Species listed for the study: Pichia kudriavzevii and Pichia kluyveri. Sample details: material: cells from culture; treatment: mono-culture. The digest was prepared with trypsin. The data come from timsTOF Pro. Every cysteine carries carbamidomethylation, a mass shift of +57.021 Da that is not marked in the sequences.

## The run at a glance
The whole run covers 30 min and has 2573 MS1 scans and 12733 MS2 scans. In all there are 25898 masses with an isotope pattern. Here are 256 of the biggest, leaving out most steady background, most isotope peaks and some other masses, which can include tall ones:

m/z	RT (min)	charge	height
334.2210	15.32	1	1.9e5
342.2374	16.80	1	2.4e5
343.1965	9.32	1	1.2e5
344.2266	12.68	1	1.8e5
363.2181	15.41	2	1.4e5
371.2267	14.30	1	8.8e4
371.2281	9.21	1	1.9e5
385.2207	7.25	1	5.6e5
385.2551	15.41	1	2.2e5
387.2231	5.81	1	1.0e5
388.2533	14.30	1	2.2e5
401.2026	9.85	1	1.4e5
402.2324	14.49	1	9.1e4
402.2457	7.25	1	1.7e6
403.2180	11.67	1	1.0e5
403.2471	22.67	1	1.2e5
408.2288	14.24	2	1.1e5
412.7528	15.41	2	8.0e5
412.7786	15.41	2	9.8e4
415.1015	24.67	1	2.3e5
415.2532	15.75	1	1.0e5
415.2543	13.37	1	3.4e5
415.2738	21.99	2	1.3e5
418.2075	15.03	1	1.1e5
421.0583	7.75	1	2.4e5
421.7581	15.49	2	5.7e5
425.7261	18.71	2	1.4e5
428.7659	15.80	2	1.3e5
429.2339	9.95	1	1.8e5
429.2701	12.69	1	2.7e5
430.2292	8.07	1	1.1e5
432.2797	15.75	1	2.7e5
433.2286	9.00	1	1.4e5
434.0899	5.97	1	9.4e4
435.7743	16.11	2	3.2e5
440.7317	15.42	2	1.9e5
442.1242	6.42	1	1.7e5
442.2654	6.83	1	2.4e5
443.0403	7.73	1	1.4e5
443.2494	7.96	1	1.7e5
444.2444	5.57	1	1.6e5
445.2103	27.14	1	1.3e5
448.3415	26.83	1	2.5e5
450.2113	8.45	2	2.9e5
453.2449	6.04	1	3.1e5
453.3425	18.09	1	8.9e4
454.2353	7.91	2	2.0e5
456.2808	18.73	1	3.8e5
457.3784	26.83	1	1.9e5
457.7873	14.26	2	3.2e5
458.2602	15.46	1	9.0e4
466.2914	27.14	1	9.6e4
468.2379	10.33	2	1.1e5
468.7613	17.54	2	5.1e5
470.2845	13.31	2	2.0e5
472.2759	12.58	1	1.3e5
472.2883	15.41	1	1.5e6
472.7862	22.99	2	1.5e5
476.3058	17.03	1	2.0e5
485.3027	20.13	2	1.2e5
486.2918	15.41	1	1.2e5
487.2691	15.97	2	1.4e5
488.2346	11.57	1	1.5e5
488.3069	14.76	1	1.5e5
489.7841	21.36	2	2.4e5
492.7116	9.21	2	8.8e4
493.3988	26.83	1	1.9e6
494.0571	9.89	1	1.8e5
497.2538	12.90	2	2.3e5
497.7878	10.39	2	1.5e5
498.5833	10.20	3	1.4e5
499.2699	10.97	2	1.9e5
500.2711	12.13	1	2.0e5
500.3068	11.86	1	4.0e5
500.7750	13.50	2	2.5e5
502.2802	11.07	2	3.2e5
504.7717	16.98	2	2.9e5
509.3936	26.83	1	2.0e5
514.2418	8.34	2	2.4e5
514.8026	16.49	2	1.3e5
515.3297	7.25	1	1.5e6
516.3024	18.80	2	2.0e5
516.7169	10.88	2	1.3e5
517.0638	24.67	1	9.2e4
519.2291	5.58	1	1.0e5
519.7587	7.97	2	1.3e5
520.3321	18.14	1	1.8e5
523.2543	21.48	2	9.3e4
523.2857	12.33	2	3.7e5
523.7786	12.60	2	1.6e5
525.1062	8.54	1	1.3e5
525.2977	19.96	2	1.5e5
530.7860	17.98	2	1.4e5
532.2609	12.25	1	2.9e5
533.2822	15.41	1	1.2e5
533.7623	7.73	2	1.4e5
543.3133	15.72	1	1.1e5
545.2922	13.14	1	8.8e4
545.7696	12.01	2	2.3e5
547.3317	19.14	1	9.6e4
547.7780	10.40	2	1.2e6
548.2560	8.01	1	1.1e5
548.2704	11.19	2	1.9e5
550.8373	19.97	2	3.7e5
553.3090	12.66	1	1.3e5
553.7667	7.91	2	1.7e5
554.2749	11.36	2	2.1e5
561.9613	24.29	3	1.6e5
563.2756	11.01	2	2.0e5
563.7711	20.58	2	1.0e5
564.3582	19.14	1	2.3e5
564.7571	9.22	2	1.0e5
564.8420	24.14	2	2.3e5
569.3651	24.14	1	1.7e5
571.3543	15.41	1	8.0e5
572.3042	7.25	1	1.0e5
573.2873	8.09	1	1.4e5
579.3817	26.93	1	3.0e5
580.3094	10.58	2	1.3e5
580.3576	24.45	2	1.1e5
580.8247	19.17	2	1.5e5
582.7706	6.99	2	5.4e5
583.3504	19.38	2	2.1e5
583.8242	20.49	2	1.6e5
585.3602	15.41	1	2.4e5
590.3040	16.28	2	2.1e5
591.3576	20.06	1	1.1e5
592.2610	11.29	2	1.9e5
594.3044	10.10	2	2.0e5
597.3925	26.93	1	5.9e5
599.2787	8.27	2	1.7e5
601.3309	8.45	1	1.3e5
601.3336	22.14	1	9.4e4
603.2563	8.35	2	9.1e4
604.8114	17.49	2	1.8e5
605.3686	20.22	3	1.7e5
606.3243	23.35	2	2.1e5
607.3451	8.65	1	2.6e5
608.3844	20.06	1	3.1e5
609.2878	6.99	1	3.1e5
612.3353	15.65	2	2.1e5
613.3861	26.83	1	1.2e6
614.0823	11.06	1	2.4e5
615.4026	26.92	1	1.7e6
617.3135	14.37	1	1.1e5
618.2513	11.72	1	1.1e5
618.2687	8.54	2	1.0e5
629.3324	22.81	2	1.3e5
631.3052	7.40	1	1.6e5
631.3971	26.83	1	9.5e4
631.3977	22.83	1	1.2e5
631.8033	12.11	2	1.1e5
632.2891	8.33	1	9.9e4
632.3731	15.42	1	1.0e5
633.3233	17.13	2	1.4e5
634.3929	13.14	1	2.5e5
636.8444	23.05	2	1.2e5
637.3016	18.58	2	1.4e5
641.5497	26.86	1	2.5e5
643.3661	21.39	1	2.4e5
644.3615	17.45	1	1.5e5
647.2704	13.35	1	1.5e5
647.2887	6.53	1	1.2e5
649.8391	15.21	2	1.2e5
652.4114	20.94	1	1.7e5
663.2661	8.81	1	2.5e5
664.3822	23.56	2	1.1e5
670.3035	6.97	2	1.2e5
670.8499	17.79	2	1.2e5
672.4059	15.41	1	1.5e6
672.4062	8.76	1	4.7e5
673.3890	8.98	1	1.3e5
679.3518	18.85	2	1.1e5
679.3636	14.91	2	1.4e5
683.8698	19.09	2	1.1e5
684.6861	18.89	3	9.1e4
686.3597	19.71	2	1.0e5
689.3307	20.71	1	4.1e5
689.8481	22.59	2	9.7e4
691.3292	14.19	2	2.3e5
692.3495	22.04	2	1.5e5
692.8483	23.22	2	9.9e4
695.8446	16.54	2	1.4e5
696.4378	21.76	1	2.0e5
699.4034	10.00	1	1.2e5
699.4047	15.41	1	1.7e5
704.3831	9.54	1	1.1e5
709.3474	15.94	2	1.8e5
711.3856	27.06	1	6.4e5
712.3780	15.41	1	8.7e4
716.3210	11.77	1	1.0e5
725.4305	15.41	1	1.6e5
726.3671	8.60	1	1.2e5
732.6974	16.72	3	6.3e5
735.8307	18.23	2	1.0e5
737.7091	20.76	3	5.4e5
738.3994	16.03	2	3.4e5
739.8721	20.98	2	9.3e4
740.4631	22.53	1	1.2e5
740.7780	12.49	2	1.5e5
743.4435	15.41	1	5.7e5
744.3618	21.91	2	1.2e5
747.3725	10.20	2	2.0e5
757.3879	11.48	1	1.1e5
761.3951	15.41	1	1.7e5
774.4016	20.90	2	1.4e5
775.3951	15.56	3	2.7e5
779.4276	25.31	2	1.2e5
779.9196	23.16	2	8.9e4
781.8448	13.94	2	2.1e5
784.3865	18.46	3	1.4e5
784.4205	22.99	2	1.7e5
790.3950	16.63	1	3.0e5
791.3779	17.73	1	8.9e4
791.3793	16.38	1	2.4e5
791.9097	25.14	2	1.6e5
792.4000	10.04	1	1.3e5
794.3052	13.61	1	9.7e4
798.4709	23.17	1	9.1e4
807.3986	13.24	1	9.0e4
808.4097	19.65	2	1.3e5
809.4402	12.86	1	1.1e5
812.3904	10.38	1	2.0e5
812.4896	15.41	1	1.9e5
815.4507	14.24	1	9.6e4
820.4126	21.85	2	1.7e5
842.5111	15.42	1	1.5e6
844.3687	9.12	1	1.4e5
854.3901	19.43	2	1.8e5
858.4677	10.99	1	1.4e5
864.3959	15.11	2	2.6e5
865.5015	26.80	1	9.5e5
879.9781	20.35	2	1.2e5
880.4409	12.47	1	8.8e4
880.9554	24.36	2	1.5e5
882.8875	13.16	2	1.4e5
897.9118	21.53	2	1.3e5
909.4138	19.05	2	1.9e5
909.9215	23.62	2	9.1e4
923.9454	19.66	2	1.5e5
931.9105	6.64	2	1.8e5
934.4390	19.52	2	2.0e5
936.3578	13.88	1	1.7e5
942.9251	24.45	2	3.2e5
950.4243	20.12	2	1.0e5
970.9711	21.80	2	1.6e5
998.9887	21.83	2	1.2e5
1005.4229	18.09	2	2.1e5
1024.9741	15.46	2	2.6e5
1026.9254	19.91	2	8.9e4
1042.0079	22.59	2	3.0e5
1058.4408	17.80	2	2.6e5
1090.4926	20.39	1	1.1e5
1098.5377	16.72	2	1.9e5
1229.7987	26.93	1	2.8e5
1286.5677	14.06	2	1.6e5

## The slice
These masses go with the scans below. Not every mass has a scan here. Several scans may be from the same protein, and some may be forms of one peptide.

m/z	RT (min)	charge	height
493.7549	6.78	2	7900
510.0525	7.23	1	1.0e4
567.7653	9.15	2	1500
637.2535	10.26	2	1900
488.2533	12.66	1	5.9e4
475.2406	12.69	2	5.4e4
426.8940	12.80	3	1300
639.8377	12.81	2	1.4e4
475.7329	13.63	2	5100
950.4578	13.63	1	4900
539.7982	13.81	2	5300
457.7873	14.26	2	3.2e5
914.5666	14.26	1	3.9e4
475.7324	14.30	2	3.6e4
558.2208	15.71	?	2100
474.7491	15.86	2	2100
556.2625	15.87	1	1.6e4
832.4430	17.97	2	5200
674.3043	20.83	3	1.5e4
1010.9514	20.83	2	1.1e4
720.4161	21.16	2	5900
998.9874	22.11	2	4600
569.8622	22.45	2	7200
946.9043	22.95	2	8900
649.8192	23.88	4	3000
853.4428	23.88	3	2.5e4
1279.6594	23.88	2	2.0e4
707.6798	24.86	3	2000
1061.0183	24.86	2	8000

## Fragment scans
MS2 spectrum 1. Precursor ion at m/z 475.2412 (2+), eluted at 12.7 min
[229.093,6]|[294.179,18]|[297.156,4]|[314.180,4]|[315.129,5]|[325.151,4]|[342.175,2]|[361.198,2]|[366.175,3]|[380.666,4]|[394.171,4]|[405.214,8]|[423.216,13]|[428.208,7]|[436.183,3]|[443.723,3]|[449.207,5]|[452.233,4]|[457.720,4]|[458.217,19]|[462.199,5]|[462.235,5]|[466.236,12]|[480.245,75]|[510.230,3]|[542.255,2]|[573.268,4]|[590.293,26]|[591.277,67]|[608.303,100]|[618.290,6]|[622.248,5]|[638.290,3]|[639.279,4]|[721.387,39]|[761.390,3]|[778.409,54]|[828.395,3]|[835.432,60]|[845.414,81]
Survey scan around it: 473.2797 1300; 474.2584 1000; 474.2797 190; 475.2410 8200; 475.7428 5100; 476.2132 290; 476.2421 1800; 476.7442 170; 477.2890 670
Peak identities:
mz,ion
294.179,y2 +FK
480.245,y4 +GE
608.303,y5 +Q
721.387,y6 +I
361.198,y6^2
778.409,y7 +G
835.432,y8 +G
229.093,b3 +NGG
342.175,b4 +I
405.214,y3-H2O
462.235,y4-H2O
590.293,y5-H2O
591.277,y5-NH3
325.151,b4-NH3
510.230,b6-NH3
638.290,b7-H2O
639.279,b7-NH3
314.180,a4
466.236,precursor-H2O^2
315.129,int. QGE
462.199,int. QGEF
Candidate: NGGIQGEFK
Probability: 99%

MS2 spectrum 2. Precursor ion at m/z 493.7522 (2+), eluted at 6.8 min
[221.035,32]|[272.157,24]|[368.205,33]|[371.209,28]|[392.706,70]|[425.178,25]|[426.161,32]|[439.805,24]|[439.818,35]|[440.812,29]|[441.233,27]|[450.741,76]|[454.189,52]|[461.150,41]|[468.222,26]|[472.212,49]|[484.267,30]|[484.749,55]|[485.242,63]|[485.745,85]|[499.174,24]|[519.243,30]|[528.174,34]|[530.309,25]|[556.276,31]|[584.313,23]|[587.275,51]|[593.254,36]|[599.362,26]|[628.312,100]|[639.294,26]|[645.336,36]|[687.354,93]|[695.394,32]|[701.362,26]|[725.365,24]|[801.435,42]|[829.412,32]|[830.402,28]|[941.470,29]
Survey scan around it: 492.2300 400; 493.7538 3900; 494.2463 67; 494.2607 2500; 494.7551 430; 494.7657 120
Peak identities: none made
Candidate: unassigned

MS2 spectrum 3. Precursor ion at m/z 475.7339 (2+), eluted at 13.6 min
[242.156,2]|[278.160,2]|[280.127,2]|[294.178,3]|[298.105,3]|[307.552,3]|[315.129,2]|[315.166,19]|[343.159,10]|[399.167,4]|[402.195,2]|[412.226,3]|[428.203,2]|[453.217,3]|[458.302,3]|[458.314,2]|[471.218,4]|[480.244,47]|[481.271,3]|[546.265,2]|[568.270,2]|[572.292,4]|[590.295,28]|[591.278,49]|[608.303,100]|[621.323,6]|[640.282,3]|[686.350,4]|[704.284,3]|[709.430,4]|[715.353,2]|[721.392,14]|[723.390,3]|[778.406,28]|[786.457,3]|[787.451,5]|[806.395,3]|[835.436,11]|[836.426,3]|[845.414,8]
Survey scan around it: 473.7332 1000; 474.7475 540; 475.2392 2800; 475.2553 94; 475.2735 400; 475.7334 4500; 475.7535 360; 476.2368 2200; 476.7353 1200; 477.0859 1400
Compared with scan 1, the neutral mass is about 0.99 Da heavier. Shared peaks include scan 1's y2, y4, y5, y6, y7 and y8. Moved by the same mass: that scan's b4 to 343.159.
Peak identities:
mz,ion
294.178,y2 +FK
480.244,y4 +GE
608.303,y5 +Q
721.392,y6 +I
778.406,y7 +G
835.436,y8 +G
343.159,b4
471.218,b5 +Q
590.295,y5-H2O
591.278,y5-NH3
453.217,b5-H2O
315.166,a4
315.129,int. QGE
Candidate: N(deam)GGIQGEFK
Probability: 99%

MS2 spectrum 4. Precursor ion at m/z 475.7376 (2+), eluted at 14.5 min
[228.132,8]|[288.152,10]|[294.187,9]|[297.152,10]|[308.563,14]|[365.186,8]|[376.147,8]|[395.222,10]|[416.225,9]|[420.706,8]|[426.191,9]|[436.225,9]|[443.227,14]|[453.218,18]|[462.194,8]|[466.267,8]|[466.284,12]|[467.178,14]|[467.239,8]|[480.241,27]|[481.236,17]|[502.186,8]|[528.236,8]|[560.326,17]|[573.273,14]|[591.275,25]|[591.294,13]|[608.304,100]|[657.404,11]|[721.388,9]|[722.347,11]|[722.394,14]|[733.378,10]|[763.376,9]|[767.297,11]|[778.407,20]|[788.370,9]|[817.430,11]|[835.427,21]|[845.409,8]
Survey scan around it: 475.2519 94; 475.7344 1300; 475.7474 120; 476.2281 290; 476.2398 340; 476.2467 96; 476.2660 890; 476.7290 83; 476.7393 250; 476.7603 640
Peak identities:
mz,ion
294.187,y2 +FK
480.241,y4 +GE
608.304,y5 +Q
721.388,y6 +I
778.407,y7 +G
835.427,y8 +G
591.275,y5-NH3
817.430,y8-H2O
228.132,int. GGI
462.194,int. QGEF
722.394,y6+i
Candidate: NGGIQGEFK picked at isotope +1
Probability: 50%
Other contenders: N(deam)GGIQGEFK (40%)
Deamidation and a 13C precursor both add about 1 Da.

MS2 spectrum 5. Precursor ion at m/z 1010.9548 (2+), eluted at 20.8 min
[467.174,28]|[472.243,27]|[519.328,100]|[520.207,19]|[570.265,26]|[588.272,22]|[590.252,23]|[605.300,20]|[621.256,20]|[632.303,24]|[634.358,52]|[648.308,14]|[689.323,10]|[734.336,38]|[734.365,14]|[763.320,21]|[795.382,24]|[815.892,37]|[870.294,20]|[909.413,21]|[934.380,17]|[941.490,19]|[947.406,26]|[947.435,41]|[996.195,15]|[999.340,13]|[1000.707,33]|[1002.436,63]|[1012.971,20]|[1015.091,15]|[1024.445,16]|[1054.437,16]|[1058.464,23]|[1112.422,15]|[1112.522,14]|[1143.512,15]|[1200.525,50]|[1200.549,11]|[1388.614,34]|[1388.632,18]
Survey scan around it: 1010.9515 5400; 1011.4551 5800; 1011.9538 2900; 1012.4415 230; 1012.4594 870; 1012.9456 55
Peak identities:
mz,ion
519.328,y4
634.358,y5 +D
909.413,y7 +DC
1143.512,y9 +YA
1200.525,y10 +G
1388.614,y12 +TS
734.336,b7
1002.436,precursor-NH3^2
Candidate: GAFDLETSGYADCDPFKK
Probability: 90%

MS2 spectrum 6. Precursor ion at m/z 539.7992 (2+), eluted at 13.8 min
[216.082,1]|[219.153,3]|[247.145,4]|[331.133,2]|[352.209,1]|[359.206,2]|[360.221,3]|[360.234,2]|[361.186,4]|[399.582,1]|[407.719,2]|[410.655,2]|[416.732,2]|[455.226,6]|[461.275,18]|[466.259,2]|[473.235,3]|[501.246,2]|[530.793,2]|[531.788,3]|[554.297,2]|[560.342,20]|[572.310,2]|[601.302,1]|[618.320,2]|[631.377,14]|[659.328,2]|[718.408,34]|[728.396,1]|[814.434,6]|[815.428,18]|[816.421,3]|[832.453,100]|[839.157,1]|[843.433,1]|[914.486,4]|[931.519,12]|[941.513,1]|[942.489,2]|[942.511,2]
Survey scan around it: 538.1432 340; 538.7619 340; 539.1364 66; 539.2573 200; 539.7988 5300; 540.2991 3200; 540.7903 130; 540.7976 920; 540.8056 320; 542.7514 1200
Peak identities:
mz,ion
360.221,y4
461.275,y5 +T
560.342,y6 +V
631.377,y7 +A
718.408,y8 +S
832.453,y9 +N
416.732,y9^2
931.519,y10 +V
466.259,y10^2
247.145,b2 +FV
361.186,b3 +N
618.320,b6 +SAV
814.434,y9-H2O
815.428,y9-NH3
407.719,y9-H2O^2
501.246,b5-H2O
601.302,b6-NH3
914.486,b10-H2O
219.153,a2
530.793,precursor-H2O^2
Candidate: FVNSAVTVGGK
Probability: 99%

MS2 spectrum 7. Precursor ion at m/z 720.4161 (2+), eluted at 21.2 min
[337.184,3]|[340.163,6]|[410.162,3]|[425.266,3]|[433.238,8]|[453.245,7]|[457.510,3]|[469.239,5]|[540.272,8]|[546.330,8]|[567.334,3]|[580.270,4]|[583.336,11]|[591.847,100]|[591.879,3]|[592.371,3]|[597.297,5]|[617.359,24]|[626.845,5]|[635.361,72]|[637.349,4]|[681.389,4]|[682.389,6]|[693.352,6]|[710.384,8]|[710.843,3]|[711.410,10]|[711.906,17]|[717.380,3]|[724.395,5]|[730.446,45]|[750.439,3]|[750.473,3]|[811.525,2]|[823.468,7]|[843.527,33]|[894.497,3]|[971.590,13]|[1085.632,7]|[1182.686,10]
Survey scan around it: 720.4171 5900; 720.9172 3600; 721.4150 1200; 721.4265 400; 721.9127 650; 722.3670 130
Peak identities:
mz,ion
433.238,y4
546.330,y5 +I
617.359,y6 +A
730.446,y7 +L
843.527,y8 +I
971.590,y9 +Q
1085.632,y10 +N
1182.686,y11 +P
591.847,y11^2
635.361,y12^2 +S
469.239,b5
597.297,b6 +Q
710.384,b7 +I
823.468,b8 +L
894.497,b9 +A
583.336,y11-NH3^2
626.845,y12-NH3^2
337.184,b4-H2O
580.270,b6-NH3
693.352,b7-NH3
682.389,a7
711.410,precursor-H2O^2
711.906,precursor-NH3^2
340.163,int. PNQ
453.245,int. PNQI
Candidate: GISPNQILAIQSAK
Probability: 99%

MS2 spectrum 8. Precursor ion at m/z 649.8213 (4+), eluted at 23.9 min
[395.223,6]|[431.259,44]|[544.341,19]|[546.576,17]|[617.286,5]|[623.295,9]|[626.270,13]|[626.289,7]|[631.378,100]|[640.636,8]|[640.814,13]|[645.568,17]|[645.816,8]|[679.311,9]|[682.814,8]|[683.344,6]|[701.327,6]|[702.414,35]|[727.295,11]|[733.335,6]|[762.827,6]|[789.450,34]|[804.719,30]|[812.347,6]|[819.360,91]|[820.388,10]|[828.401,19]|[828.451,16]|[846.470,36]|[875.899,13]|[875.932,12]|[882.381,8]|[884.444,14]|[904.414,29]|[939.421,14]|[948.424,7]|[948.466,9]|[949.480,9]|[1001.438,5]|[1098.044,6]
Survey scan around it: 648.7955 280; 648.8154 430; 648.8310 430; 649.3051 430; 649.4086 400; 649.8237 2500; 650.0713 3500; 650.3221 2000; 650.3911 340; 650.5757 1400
Peak identities:
mz,ion
431.259,y4
544.341,y5 +I
631.378,y6 +S
702.414,y7 +A
789.450,y8 +S
395.223,y8^2
846.470,y9 +G
884.444,y18^2
948.466,y19^2 +Q
1098.044,y22^2 +EAV
701.327,b7
828.451,y9-H2O
875.932,y18-NH3^2
812.347,b8-NH3
645.568,precursor-NH3^4
645.816,precursor-NH3^4+i
Candidate: IAGCEAVQGDIVITGDLGSASIANVK and a calcium ion in place of two protons (+37.947 Da), position not fixed by the fragments
Probability: 40%
Other contenders: anything else (60%)

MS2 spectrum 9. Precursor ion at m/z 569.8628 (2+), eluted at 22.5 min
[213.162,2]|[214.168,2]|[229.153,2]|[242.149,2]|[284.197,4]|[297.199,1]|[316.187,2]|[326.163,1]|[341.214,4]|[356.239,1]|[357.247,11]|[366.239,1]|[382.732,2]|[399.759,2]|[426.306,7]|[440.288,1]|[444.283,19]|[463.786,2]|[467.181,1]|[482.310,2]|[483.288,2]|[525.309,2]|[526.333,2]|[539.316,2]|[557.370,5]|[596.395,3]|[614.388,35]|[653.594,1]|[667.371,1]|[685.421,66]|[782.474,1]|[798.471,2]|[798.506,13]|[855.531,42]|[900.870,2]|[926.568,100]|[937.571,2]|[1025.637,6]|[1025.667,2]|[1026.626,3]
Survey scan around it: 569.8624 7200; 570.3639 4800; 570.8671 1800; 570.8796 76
Peak identities:
mz,ion
357.247,y3 +PLK
557.370,y5 +SI
685.421,y6 +Q
855.531,y8 +VA
926.568,y9 +A
463.786,y9^2
1025.637,y10 +V
213.162,b2 +IV
284.197,b3 +A
782.474,b8
242.149,int. AVA
Candidate: IVAVAQSIPLK
Probability: 98%

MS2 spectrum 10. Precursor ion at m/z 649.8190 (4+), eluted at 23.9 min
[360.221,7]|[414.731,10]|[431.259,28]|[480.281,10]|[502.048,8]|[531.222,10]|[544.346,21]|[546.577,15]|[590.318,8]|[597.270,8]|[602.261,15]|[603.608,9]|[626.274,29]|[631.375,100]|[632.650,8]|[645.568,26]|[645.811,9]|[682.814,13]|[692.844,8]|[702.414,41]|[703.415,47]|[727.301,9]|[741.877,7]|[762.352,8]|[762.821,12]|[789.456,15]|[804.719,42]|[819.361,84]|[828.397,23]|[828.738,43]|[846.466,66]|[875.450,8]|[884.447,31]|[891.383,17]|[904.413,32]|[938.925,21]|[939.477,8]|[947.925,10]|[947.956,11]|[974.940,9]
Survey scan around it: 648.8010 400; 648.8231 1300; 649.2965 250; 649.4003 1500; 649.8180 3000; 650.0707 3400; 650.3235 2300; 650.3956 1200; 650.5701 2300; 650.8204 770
Peak identities:
mz,ion
360.221,y3 +NVK
431.259,y4 +A
544.346,y5 +I
631.375,y6 +S
702.414,y7 +A
789.456,y8 +S
846.466,y9 +G
480.281,y10^2 +L
741.877,y15^2
884.447,y18^2 +GDI
531.222,b5
602.261,b6 +A
414.731,y9-H2O^2
875.450,y18-H2O^2
939.477,y19-H2O^2
645.568,precursor-NH3^4
Candidate: IAGCEAVQGDIVITGDLGSASIANVK + a calcium ion in place of two protons (+37.947 Da) (site open)
Probability: 40%
Other contenders: anything else (60%)

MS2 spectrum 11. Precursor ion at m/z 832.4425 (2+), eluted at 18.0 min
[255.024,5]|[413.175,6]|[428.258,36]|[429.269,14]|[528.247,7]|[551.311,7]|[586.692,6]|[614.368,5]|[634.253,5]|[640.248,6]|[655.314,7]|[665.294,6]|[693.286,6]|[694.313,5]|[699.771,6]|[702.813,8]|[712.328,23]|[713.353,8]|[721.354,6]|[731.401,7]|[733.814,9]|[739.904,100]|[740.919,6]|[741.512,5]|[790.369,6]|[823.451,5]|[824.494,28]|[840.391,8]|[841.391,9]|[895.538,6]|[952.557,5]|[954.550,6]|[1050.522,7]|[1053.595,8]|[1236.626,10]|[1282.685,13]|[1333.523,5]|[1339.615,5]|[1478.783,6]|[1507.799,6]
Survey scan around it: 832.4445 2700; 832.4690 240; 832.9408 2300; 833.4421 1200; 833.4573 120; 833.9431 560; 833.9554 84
Peak identities:
mz,ion
428.258,y4
614.368,y6 +SV
824.494,y8 +PI
895.538,y9 +A
952.557,y10 +G
1053.595,y11 +T
1282.685,y13 +ND
1478.783,y15 +PV
739.904,y15^2
712.328,b7
840.391,b9 +GA
1050.522,b11 +PI
1236.626,b13 +SV
731.401,y15-NH3^2
694.313,b7-H2O
823.451,precursor-H2O^2
Candidate: GQPVNDTGAPISVPVGR
Probability: 99%

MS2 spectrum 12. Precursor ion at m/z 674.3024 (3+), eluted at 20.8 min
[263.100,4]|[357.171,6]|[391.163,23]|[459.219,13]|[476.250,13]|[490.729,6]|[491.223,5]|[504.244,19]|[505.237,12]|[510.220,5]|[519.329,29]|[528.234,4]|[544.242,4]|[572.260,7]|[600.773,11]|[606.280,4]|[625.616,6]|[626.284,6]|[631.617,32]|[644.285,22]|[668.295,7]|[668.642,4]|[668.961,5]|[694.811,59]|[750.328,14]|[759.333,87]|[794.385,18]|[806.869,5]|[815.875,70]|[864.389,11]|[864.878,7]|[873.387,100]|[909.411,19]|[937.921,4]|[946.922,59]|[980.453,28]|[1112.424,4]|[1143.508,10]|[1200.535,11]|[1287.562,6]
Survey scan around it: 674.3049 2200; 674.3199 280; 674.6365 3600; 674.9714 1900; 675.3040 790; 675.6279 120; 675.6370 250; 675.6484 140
The same neutral mass as scan 5, at another charge and at about the same time. Shared peaks include scan 5's y4, y7, y9 and y10.
Peak identities:
mz,ion
519.329,y4
794.385,y6 +CD
909.411,y7 +D
980.453,y8 +A
490.729,y8^2
1143.508,y9 +Y
572.260,y9^2
1200.535,y10 +G
600.773,y10^2
1287.562,y11 +S
644.285,y11^2
694.811,y12^2 +T
759.333,y13^2 +E
815.875,y14^2 +L
873.387,y15^2 +D
946.922,y16^2 +F
631.617,y16^3
391.163,b4
504.244,b5 +L
750.328,y13-H2O^2
806.869,y14-H2O^2
864.389,y15-H2O^2
864.878,y15-NH3^2
937.921,y16-H2O^2
476.250,a5
668.295,precursor-H2O^3
263.100,int. FD
Candidate: GAFDLETSGYADCDPFKK
Probability: 99%

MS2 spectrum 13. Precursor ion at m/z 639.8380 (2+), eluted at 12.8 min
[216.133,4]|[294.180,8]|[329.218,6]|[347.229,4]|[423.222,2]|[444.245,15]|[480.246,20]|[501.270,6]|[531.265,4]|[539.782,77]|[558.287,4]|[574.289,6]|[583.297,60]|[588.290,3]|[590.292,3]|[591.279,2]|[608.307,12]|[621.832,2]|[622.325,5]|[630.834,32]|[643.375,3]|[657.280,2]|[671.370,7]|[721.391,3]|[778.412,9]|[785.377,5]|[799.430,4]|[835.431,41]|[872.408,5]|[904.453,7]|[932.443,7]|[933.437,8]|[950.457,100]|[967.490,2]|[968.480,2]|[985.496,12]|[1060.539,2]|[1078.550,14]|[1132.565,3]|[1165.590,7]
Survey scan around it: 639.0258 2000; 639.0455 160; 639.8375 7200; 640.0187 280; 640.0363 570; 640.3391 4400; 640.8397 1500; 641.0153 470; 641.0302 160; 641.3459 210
Compared with scan 3, the neutral mass is about 328.21 Da heavier. Recurring here: scan 3's y2, y4, y5, y6, y7 and y8. Moved by the same mass: that scan's b4 to 671.370 (b7 here), b5 to 799.430 (b8 here).
Peak identities:
mz,ion
294.180,y2 +FK
423.222,y3 +E
480.246,y4 +G
608.307,y5 +Q
721.391,y6 +I
778.412,y7 +G
835.431,y8 +G
950.457,y9 +N(deam)
1078.550,y10 +K
539.782,y10^2
1165.590,y11 +S
583.297,y11^2
329.218,b3 +LSK
444.245,b4 +N(deam)
501.270,b5 +G
558.287,b6 +G
671.370,b7 +I
799.430,b8 +Q
985.496,b10 +GE
1132.565,b11 +F
590.292,y5-H2O
591.279,y5-NH3
932.443,y9-H2O
933.437,y9-NH3
1060.539,y10-H2O
531.265,y10-NH3^2
574.289,y11-H2O^2
967.490,b10-H2O
968.480,b10-NH3
643.375,a7
630.834,precursor-H2O^2
216.133,int. SK
Candidate: LSKN(deam)GGIQGEFK
Probability: 99%

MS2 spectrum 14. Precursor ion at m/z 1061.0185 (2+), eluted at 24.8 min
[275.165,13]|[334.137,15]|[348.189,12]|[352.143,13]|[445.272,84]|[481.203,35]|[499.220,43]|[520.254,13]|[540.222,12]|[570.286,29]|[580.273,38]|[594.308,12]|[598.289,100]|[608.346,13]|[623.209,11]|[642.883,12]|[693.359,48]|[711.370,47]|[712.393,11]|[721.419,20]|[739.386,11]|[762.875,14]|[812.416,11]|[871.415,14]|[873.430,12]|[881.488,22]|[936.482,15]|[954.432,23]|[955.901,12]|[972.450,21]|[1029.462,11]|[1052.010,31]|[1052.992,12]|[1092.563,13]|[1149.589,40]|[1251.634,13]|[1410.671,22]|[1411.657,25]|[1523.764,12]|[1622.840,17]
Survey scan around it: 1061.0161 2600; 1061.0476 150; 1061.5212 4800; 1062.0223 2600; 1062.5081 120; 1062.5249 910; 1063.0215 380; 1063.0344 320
Peak identities:
mz,ion
445.272,y4
608.346,y5 +Y
721.419,y6 +I
1092.563,y10
1149.589,y11 +G
1410.671,y13 +CT
1523.764,y14 +L
1622.840,y15 +V
352.143,b3 +SYT
499.220,b4 +F
598.289,b5 +V
711.370,b6 +L
871.415,b7 +C
972.450,b8 +T
1029.462,b9 +G
334.137,b3-H2O
481.203,b4-H2O
580.273,b5-H2O
693.359,b6-H2O
954.432,b8-H2O
1052.010,precursor-H2O^2
348.189,int. TFV
Candidate: SYTFVLCTGANDAIYGLQK
Probability: 98%

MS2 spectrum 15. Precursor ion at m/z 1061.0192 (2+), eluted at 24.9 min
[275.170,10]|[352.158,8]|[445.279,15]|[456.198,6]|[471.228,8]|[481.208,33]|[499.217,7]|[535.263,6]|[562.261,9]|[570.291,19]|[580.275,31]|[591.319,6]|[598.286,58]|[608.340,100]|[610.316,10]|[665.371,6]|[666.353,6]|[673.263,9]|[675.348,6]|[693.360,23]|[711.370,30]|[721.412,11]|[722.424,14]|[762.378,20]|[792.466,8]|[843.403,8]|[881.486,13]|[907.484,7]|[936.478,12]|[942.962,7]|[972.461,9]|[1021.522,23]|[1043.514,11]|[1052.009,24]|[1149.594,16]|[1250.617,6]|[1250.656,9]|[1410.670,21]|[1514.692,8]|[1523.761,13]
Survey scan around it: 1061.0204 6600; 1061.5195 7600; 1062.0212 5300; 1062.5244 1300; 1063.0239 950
Same precursor as scan 14 and at about the same time. The peaks in common include that scan's b6, b8, y4, y5, y6, y11, y13 and y14.
Peak identities:
mz,ion
275.170,y2 +QK
445.279,y4 +GL
608.340,y5 +Y
721.412,y6 +I
792.466,y7 +A
907.484,y8 +D
1021.522,y9 +N
1149.594,y11 +GA
1250.656,y12 +T
1410.670,y13 +C
1523.761,y14 +L
762.378,y14^2
499.217,b4
598.286,b5 +V
711.370,b6 +L
972.461,b8 +CT
591.319,y5-NH3
481.208,b4-H2O
580.275,b5-H2O
693.360,b6-H2O
570.291,a5
1052.009,precursor-H2O^2
Candidate: SYTFVLCTGANDAIYGLQK
Probability: 99%

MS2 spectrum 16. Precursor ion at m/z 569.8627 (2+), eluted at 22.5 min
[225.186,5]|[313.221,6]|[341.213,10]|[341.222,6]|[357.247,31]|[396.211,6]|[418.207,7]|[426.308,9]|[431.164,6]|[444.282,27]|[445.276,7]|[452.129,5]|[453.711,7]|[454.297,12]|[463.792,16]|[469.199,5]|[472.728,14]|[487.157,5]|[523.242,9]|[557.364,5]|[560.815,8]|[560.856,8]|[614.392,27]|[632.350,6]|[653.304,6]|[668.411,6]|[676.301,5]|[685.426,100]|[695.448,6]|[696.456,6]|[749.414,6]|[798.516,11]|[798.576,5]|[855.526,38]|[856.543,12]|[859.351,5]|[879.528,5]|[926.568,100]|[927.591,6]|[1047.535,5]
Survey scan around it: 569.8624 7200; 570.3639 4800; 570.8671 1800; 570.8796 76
Same precursor as scan 9 and at about the same time. Shared peaks include that scan's y3, y5, y6, y8, y9 and y9^2.
Peak identities:
mz,ion
357.247,y3 +PLK
557.364,y5 +SI
685.426,y6 +Q
855.526,y8 +VA
926.568,y9 +A
463.792,y9^2
454.297,b5
879.528,b9
426.308,a5
560.856,precursor-H2O^2
Candidate: IVAVAQSIPLK
Probability: 95%

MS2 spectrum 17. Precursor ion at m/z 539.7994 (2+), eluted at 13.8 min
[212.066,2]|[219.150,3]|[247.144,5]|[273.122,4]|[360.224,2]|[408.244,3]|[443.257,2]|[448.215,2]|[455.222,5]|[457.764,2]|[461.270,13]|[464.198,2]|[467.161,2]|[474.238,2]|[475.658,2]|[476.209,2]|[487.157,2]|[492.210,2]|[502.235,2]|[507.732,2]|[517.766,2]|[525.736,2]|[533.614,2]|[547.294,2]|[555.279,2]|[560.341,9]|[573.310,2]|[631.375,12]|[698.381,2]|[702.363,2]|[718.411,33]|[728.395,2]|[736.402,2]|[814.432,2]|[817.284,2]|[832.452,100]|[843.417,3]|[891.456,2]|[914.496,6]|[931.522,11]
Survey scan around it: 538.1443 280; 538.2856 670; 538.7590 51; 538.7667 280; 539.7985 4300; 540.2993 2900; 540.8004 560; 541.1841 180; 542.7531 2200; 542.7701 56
The same precursor as scan 6 and at about the same time. Recurring here: scan 6's b2, y4, y5, y6, y7, y8, y9 and y10.
Peak identities:
mz,ion
360.224,y4
461.270,y5 +T
560.341,y6 +V
631.375,y7 +A
718.411,y8 +S
832.452,y9 +N
931.522,y10 +V
247.144,b2 +FV
448.215,b4 +NS
443.257,y5-H2O
814.432,y9-H2O
914.496,y10-NH3
502.235,b5-NH3
219.150,a2
Candidate: FVNSAVTVGGK
Probability: 99%

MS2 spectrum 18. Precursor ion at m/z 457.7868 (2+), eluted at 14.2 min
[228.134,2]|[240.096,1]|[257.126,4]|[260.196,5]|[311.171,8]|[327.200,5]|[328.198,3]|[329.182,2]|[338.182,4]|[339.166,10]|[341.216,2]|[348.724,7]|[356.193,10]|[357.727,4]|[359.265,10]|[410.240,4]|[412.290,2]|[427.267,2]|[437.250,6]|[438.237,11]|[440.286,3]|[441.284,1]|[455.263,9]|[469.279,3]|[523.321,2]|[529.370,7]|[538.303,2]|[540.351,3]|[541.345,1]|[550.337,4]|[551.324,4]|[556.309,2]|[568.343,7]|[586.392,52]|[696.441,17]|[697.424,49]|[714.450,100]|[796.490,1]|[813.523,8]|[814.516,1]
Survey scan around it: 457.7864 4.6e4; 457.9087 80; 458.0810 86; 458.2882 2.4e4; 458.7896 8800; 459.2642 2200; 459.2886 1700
Peak identities:
mz,ion
260.196,y2 +LK
359.265,y3 +V
529.370,y5 +AV
586.392,y6 +G
714.450,y7 +Q
357.727,y7^2
813.523,y8 +V
329.182,b3 +TVQ
556.309,b6 +GAV
697.424,y7-NH3
796.490,y8-NH3
311.171,b3-H2O
538.303,b6-H2O
228.134,int. VQ
257.126,int. QGA
327.200,int. GAVV
356.193,int. VQGA
Candidate: TVQGAVVLK
Probability: 99%

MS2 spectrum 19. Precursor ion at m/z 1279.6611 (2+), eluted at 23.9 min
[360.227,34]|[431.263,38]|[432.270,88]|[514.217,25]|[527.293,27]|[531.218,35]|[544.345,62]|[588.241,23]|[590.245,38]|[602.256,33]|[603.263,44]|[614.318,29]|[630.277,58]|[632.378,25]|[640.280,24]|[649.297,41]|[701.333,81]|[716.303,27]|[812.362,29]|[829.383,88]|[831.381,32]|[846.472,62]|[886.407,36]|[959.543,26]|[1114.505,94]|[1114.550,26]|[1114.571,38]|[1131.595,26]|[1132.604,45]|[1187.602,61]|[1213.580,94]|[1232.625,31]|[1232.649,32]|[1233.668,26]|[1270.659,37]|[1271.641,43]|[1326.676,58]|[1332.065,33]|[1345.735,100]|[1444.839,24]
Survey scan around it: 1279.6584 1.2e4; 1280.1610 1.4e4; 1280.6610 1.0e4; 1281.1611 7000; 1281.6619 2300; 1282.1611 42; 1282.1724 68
Peak identities:
mz,ion
360.227,y3 +NVK
431.263,y4 +A
544.345,y5 +I
846.472,y9
959.543,y10 +L
1131.595,y12 +GD
1232.649,y13 +T
1345.735,y14 +I
1187.602,y24^2
531.218,b5
602.256,b6 +A
701.333,b7 +V
829.383,b8 +Q
886.407,b9 +G
1114.505,b11 +DI
1213.580,b12 +V
1326.676,b13 +I
1114.571,y12-NH3
812.362,b8-NH3
1270.659,precursor-H2O^2
Candidate: IAGCEAVQGDIVITGDLGSASIANVK
Probability: 99%

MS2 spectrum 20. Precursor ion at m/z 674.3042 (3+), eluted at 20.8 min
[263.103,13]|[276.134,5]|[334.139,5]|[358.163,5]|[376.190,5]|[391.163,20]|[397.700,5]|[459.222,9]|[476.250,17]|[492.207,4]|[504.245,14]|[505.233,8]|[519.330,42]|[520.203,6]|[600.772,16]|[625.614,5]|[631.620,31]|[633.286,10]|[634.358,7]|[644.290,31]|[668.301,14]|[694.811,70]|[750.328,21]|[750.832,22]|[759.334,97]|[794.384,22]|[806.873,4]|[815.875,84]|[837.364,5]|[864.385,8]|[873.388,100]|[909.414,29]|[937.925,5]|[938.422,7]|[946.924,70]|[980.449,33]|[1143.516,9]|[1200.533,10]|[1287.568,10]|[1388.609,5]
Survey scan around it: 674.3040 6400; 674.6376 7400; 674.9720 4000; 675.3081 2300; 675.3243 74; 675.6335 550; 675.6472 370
The same neutral mass as scan 5, at another charge and at about the same time. Recurring here: that scan's y4, y5, y7, y9, y10 and y12.
Peak identities:
mz,ion
519.330,y4
634.358,y5 +D
794.384,y6 +C
397.700,y6^2
909.414,y7 +D
980.449,y8 +A
1143.516,y9 +Y
1200.533,y10 +G
600.772,y10^2
1287.568,y11 +S
644.290,y11^2
1388.609,y12 +T
694.811,y12^2
759.334,y13^2 +E
815.875,y14^2 +L
873.388,y15^2 +D
946.924,y16^2 +F
631.620,y16^3
276.134,b3 +GAF
391.163,b4 +D
504.245,b5 +L
633.286,b6 +E
750.328,y13-H2O^2
806.873,y14-H2O^2
864.385,y15-H2O^2
937.925,y16-H2O^2
476.250,a5
668.301,precursor-H2O^3
263.103,int. FD
334.139,int. AFD
358.163,int. DLE
376.190,int. FDL
505.233,int. FDLE
750.832,y13-H2O^2+i
938.422,y16-H2O^2+i
Candidate: GAFDLETSGYADCDPFKK
Probability: 99%

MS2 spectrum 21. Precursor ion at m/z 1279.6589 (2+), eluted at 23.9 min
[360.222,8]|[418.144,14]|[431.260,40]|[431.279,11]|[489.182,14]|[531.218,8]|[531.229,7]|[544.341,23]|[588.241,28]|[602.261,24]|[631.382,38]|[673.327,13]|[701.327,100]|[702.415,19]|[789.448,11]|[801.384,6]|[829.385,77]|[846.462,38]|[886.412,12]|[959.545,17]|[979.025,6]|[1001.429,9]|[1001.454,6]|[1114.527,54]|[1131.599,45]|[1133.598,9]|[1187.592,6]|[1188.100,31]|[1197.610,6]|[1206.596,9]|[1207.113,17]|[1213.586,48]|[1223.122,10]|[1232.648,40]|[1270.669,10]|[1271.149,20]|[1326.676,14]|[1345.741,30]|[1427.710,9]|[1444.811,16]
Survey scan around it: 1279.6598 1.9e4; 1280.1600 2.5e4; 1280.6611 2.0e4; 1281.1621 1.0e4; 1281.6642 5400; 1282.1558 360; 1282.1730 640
Same precursor as scan 19 and at about the same time. Recurring here: scan 19's y4, y5, y9, y10, y12, y13, y14 and y24^2.
Peak identities:
mz,ion
360.222,y3 +NVK
431.260,y4 +A
544.341,y5 +I
631.382,y6 +S
702.415,y7 +A
789.448,y8 +S
846.462,y9 +G
959.545,y10 +L
1131.599,y12 +GD
1232.648,y13 +T
1345.741,y14 +I
1444.811,y15 +V
979.025,y20^2
1187.592,y24^2
1223.122,y25^2 +A
531.218,b5
602.261,b6 +A
701.327,b7 +V
829.385,b8 +Q
886.412,b9 +G
1001.429,b10 +D
1114.527,b11 +I
1213.586,b12 +V
1326.676,b13 +I
1427.710,b14 +T
1270.669,precursor-H2O^2
1271.149,precursor-NH3^2
Candidate: IAGCEAVQGDIVITGDLGSASIANVK
Probability: 99%

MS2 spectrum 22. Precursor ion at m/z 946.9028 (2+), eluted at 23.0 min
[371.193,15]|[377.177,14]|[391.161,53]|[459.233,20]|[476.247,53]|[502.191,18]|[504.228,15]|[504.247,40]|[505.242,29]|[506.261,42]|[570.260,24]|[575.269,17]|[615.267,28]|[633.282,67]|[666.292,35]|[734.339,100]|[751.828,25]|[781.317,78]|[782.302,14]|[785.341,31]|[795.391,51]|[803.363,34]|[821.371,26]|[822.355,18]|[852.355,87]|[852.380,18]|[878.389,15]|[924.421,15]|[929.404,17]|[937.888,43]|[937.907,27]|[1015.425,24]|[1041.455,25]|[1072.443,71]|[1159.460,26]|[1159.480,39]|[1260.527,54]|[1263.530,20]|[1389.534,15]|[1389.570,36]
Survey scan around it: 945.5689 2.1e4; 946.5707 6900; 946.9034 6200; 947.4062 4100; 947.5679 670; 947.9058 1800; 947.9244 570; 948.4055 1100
Against scan 12, this peptide measures about 128.09 Da lighter. The peaks in common include scan 12's b4 and b5. Shifted by that mass: scan 12's y6 to 666.292 (y5 here), y7 to 781.317 (y6 here), y8 to 852.355 (y7 here), y9 to 1015.425 (y8 here), y10 to 1072.443 (y9 here).
Peak identities:
mz,ion
506.261,y4
666.292,y5 +C
781.317,y6 +D
852.355,y7 +A
1015.425,y8 +Y
1072.443,y9 +G
1159.480,y10 +S
1260.527,y11 +T
1389.570,y12 +E
751.828,y13^2 +L
391.161,b4
504.247,b5 +L
633.282,b6 +E
734.339,b7 +T
821.371,b8 +S
878.389,b9 +G
1041.455,b10 +Y
803.363,b8-H2O
476.247,a5
937.907,precursor-H2O^2
Candidate: GAFDLETSGYADCDPFK
Probability: 98%

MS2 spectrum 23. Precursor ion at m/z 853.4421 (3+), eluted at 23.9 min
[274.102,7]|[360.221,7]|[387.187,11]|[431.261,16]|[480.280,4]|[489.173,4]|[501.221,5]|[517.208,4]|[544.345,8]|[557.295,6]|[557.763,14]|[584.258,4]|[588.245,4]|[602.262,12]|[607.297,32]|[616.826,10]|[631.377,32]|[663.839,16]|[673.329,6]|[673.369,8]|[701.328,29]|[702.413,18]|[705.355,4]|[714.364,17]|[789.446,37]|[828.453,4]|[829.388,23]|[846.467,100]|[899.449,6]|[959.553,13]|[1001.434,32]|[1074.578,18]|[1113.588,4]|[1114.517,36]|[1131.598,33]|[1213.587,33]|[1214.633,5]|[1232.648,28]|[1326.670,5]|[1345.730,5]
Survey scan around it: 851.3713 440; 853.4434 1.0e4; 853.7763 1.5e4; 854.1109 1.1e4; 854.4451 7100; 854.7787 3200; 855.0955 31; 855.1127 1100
Same neutral mass as scan 21, in a different charge state and at about the same time. Shared peaks include that scan's y6, y7, y8, y9, y10, y12, y13 and y14.
Peak identities:
mz,ion
360.221,y3 +NVK
431.261,y4 +A
544.345,y5 +I
631.377,y6 +S
702.413,y7 +A
789.446,y8 +S
846.467,y9 +G
959.553,y10 +L
480.280,y10^2
1074.578,y11 +D
1131.598,y12 +G
1232.648,y13 +T
616.826,y13^2
1345.730,y14 +I
673.369,y14^2
602.262,b6
701.328,b7 +V
829.388,b8 +Q
1001.434,b10 +GD
1114.517,b11 +I
1213.587,b12 +V
1326.670,b13 +I
828.453,y9-H2O
1113.588,y12-H2O
557.295,y12-H2O^2
1214.633,y13-H2O
673.329,a7
274.102,int. TGD
387.187,int. ITGD
Candidate: IAGCEAVQGDIVITGDLGSASIANVK
Probability: 99%

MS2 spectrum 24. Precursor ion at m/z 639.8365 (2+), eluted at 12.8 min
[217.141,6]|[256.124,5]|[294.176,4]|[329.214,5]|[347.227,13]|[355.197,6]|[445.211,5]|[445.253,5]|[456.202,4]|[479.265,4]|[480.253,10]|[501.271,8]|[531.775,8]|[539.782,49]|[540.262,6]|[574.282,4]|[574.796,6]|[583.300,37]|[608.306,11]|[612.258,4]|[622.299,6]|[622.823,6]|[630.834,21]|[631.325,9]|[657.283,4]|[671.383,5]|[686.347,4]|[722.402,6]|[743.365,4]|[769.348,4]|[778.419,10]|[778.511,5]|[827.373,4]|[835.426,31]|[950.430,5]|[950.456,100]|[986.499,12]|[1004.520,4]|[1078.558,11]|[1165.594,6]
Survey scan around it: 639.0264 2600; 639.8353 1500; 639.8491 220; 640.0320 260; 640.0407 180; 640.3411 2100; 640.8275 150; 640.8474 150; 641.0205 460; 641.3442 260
Same precursor as scan 13 and at about the same time. Recurring here: scan 13's y5, y7, y8, y9, y10, y10^2, y11 and y11^2.
Peak identities:
mz,ion
294.176,y2 +FK
480.253,y4 +GE
608.306,y5 +Q
778.419,y7 +GI
835.426,y8 +G
950.456,y9 +N(deam)
1078.558,y10 +K
539.782,y10^2
1165.594,y11 +S
583.300,y11^2
329.214,b3 +LSK
501.271,b5 +N(deam)G
671.383,b7 +GI
574.282,y11-H2O^2
574.796,y11-NH3^2
630.834,precursor-H2O^2
631.325,precursor-NH3^2
Candidate: LSKN(deam)GGIQGEFK
Probability: 99%

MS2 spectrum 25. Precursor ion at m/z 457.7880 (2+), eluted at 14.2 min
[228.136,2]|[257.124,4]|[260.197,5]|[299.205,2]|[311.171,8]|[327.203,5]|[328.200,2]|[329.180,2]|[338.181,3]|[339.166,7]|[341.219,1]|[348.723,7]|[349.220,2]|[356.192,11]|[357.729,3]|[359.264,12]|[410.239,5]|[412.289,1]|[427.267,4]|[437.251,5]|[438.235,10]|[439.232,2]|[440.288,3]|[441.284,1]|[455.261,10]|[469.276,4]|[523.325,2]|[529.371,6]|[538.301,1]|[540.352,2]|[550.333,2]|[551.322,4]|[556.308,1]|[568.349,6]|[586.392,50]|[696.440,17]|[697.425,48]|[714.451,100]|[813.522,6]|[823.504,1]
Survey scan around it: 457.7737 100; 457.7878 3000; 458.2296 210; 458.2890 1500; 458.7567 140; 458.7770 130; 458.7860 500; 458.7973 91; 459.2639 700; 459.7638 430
Same precursor as scan 18 and at about the same time. The peaks in common include that scan's b6, y2, y3, y5, y6, y7, y7^2 and y8.
Peak identities:
mz,ion
260.197,y2 +LK
359.264,y3 +V
529.371,y5 +AV
586.392,y6 +G
714.451,y7 +Q
357.729,y7^2
813.522,y8 +V
329.180,b3 +TVQ
556.308,b6 +GAV
697.425,y7-NH3
349.220,y7-NH3^2
311.171,b3-H2O
439.232,b5-H2O
538.301,b6-H2O
228.136,int. VQ
257.124,int. QGA
327.203,int. GAVV
356.192,int. VQGA
Candidate: TVQGAVVLK
Probability: 99%

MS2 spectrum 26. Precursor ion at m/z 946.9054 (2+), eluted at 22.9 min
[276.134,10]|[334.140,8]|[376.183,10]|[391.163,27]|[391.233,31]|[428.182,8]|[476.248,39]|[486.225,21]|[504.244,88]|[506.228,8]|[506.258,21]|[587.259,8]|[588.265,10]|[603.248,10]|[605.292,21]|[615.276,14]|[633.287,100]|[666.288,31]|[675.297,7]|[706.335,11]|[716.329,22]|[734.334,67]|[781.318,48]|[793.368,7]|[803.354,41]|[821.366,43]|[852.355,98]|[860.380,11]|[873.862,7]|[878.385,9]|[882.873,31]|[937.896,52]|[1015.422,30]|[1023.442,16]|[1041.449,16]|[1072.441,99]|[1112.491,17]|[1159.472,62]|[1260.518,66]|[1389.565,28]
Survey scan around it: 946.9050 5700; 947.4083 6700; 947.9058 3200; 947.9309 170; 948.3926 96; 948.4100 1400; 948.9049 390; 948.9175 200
Same precursor as scan 22 and at about the same time. Shared peaks include that scan's y5, y6, y7, y8, y9, y10, y11 and y12.
Peak identities:
mz,ion
391.233,y3 +PFK
506.258,y4 +D
666.288,y5 +C
781.318,y6 +D
852.355,y7 +A
1015.422,y8 +Y
1072.441,y9 +G
1159.472,y10 +S
1260.518,y11 +T
1389.565,y12 +E
882.873,y15^2 +FDL
276.134,b3 +GAF
391.163,b4 +D
504.244,b5 +L
633.287,b6 +E
734.334,b7 +T
821.366,b8 +S
878.385,b9 +G
1041.449,b10 +Y
1112.491,b11 +A
873.862,y15-H2O^2
615.276,b6-H2O
716.329,b7-H2O
803.354,b8-H2O
860.380,b9-H2O
1023.442,b10-H2O
476.248,a5
605.292,a6
706.335,a7
793.368,a8
937.896,precursor-H2O^2
334.140,int. AFD
376.183,int. FDL
Candidate: GAFDLETSGYADCDPFK
Probability: 99%

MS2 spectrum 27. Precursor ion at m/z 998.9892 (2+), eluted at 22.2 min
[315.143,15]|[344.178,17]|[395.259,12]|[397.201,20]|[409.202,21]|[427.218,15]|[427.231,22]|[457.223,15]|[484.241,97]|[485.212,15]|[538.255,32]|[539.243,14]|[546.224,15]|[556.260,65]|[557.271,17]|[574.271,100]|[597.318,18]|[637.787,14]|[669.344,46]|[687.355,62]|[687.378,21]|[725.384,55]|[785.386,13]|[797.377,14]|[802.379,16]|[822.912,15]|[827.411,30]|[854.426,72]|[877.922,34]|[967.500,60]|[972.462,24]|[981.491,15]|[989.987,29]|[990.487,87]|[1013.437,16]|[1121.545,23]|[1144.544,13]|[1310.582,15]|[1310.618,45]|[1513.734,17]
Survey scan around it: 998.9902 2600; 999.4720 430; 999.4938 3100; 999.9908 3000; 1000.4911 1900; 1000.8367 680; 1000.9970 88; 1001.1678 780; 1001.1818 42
Peak identities:
mz,ion
397.201,y3 +SYK
484.241,y4 +S
597.318,y5 +I
725.384,y6 +Q
854.426,y7 +E
967.500,y8 +I
1310.618,y11 +DNN
827.411,y14^2 +TEI
877.922,y15^2 +T
344.178,b3 +ELT
574.271,b5 +TE
687.355,b6 +I
802.379,b7 +D
1513.734,b13
427.218,b4-H2O
556.260,b5-H2O
669.344,b6-H2O
1013.437,b9-NH3
989.987,precursor-H2O^2
990.487,precursor-NH3^2
Candidate: ELTTEIDNNIEQISSYK
Probability: 99%

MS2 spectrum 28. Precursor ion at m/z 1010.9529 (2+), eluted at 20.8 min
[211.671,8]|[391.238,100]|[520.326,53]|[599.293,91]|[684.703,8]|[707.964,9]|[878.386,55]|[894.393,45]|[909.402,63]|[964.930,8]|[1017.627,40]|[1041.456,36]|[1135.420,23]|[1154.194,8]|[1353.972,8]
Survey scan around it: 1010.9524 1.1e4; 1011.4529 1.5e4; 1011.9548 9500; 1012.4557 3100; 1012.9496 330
Compared with scan 26, this peptide measures about 128.10 Da heavier. Shared peaks include that scan's b9 and b10. Shifted by that mass: scan 26's y6 to 909.402 (y7 here).
Peak identities:
mz,ion
909.402,y7
878.386,b9
1041.456,b10 +Y
Candidate: GAFDLETSGYADCDPFKK
Probability: 60%
Other contenders: anything else (40%)

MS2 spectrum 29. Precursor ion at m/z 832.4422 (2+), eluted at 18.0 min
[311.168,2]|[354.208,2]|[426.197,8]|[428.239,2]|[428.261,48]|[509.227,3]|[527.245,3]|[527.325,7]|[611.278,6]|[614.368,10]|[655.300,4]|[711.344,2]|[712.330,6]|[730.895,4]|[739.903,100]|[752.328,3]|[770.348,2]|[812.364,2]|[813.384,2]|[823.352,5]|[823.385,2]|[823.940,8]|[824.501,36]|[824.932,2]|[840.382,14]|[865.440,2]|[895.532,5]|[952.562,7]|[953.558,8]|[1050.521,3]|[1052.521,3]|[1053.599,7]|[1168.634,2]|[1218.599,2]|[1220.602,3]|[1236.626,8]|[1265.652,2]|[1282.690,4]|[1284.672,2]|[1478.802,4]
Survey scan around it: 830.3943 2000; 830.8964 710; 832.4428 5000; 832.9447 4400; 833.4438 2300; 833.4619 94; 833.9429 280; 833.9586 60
Same precursor as scan 11 and at about the same time. Shared peaks include scan 11's y6, y8, y9, y10, y11, y13, y15 and y15^2.
Peak identities:
mz,ion
428.261,y4
527.325,y5 +V
614.368,y6 +S
824.501,y8 +PI
895.532,y9 +A
952.562,y10 +G
1053.599,y11 +T
1168.634,y12 +D
1282.690,y13 +N
1478.802,y15 +PV
739.903,y15^2
611.278,b6
712.330,b7 +T
840.382,b9 +GA
1050.521,b11 +PI
1236.626,b13 +SV
1265.652,y13-NH3
730.895,y15-H2O^2
752.328,b8-NH3
823.352,b9-NH3
1218.599,b13-H2O
823.940,precursor-NH3^2
426.197,int. PVND
527.245,int. PVNDT
953.558,y10+i
Candidate: GQPVNDTGAPISVPVGR
Probability: 99%

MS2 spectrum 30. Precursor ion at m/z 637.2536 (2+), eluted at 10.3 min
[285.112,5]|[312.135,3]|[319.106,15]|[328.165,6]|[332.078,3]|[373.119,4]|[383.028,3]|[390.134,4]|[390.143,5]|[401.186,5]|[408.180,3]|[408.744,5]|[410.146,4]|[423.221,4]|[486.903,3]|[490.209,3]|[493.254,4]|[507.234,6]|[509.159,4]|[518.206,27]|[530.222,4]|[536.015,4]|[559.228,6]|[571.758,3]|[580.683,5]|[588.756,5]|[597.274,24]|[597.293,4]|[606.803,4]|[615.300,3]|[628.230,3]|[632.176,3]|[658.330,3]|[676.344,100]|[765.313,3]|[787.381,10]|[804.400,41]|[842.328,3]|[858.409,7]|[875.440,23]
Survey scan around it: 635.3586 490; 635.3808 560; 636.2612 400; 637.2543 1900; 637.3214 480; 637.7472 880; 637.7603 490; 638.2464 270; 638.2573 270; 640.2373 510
Peak identities: none made
Candidate: unidentified

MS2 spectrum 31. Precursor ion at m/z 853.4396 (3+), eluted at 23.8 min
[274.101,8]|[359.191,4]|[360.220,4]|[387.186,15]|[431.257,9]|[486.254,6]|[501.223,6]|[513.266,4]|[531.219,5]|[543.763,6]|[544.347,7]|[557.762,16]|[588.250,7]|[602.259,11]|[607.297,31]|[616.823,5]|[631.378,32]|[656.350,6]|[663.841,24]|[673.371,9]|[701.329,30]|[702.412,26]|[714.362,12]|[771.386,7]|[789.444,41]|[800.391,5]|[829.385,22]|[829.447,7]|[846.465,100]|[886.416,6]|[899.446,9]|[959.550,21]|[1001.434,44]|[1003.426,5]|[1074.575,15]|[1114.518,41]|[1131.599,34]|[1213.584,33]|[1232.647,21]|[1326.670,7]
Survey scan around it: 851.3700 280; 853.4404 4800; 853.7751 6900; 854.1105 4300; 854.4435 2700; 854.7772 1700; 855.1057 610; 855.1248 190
Same neutral mass as scan 21, at another charge and at about the same time. The peaks in common include that scan's y5, y6, y7, y8, y9, y10, y12 and y13.
Peak identities:
mz,ion
360.220,y3 +NVK
431.257,y4 +A
544.347,y5 +I
631.378,y6 +S
702.412,y7 +A
789.444,y8 +S
846.465,y9 +G
959.550,y10 +L
1074.575,y11 +D
1131.599,y12 +G
1232.647,y13 +T
616.823,y13^2
673.371,y14^2 +I
531.219,b5
602.259,b6 +A
701.329,b7 +V
829.385,b8 +Q
1001.434,b10 +GD
1114.518,b11 +I
1213.584,b12 +V
1326.670,b13 +I
829.447,y9-NH3
274.101,int. TGD
359.191,int. SASI
387.186,int. ITGD
Candidate: IAGCEAVQGDIVITGDLGSASIANVK
Probability: 99%

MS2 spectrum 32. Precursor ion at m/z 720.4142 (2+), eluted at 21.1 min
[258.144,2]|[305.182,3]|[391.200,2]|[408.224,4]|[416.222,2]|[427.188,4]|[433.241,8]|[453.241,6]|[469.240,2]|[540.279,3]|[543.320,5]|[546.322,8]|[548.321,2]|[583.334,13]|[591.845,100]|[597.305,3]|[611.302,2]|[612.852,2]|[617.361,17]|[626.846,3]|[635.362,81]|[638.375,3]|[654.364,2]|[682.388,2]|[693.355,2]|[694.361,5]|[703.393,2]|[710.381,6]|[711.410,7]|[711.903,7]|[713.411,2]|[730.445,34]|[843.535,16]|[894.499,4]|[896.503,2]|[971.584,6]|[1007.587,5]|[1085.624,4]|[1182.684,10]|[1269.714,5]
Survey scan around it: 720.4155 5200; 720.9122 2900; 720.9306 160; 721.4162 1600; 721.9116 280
The same precursor as scan 7 and at about the same time. The peaks in common include that scan's y6, y7, y8, y9, y10, y11, y11^2 and y12^2.
Peak identities:
mz,ion
305.182,y3 +SAK
433.241,y4 +Q
546.322,y5 +I
617.361,y6 +A
730.445,y7 +L
843.535,y8 +I
971.584,y9 +Q
1085.624,y10 +N
543.320,y10^2
1182.684,y11 +P
591.845,y11^2
1269.714,y12 +S
635.362,y12^2
258.144,b3 +GIS
469.240,b5 +PN
597.305,b6 +Q
710.381,b7 +I
894.499,b9 +LA
1007.587,b10 +I
713.411,y7-NH3
583.334,y11-NH3^2
626.846,y12-NH3^2
693.355,b7-NH3
682.388,a7
711.410,precursor-H2O^2
711.903,precursor-NH3^2
Candidate: GISPNQILAIQSAK
Probability: 99%

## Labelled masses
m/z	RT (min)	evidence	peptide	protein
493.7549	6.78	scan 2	unlabelled	-
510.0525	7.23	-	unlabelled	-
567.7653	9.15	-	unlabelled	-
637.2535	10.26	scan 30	unlabelled	-
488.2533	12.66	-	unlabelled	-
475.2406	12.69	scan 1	NGGIQGEFK	Pst1 protein (A0AAV5R3F3)
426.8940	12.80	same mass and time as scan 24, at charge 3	LSKN(deam)GGIQGEFK	Pst1 protein (A0AAV5R3F3)
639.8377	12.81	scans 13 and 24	LSKN(deam)GGIQGEFK	Pst1 protein (A0AAV5R3F3)
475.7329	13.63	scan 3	N(deam)GGIQGEFK	Pst1 protein (A0AAV5R3F3)
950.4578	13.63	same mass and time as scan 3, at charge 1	N(deam)GGIQGEFK	Pst1 protein (A0AAV5R3F3)
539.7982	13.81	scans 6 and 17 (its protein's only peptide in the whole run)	FVNSAVTVGGK	40S ribosomal protein S30 (A0AAV5R514) (rests on one peptide)
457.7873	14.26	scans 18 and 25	TVQGAVVLK	Pst1 protein (A0AAV5R3F3)
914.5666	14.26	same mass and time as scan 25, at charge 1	TVQGAVVLK	Pst1 protein (A0AAV5R3F3)
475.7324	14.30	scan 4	NGGIQGEFK picked at isotope +1 (uncertain)	Pst1 protein (A0AAV5R3F3)
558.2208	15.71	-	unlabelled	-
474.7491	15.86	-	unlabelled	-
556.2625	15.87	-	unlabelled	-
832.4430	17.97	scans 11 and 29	GQPVNDTGAPISVPVGR	ATP synthase subunit beta (A0AAV5R7P8)
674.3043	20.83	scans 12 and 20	GAFDLETSGYADCDPFKK	Pst1 protein (A0AAV5R3F3)
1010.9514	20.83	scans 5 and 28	GAFDLETSGYADCDPFKK	Pst1 protein (A0AAV5R3F3)
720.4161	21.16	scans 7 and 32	GISPNQILAIQSAK	Glutamate dehydrogenase (A0AAV5RCP5)
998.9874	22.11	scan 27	ELTTEIDNNIEQISSYK	-
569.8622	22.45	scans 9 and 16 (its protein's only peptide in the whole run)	IVAVAQSIPLK	Mrx8 protein (A0AAV5RCI4) (rests on one peptide)
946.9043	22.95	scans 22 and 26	GAFDLETSGYADCDPFK	Pst1 protein (A0AAV5R3F3)
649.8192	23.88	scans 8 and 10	IAGCEAVQGDIVITGDLGSASIANVK with a calcium ion in place of two protons (+37.947 Da) (unlocalised) (only a guess)	Pst1 protein (A0AAV5R3F3), if the peptide is right
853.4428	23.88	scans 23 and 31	IAGCEAVQGDIVITGDLGSASIANVK	Pst1 protein (A0AAV5R3F3)
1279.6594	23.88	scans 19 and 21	IAGCEAVQGDIVITGDLGSASIANVK	Pst1 protein (A0AAV5R3F3)
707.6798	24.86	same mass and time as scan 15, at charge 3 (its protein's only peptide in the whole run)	SYTFVLCTGANDAIYGLQK	Kre9 protein (A0AAV5RC55) (rests on one peptide)
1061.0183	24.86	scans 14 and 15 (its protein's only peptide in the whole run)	SYTFVLCTGANDAIYGLQK	Kre9 protein (A0AAV5RC55) (rests on one peptide)

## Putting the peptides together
- Scans 1, 3, 4, 5, 12, 13, 18, 19, 20, 21, 22, 23, 24, 25, 26 and 31: 6 peptides of Pst1 protein (DAPK24_026430, A0AAV5R3F3). These scans cover residues 61-86, 308-316 and 332-361 of its 439 residues. Scans 8, 10 and 28 may belong here too.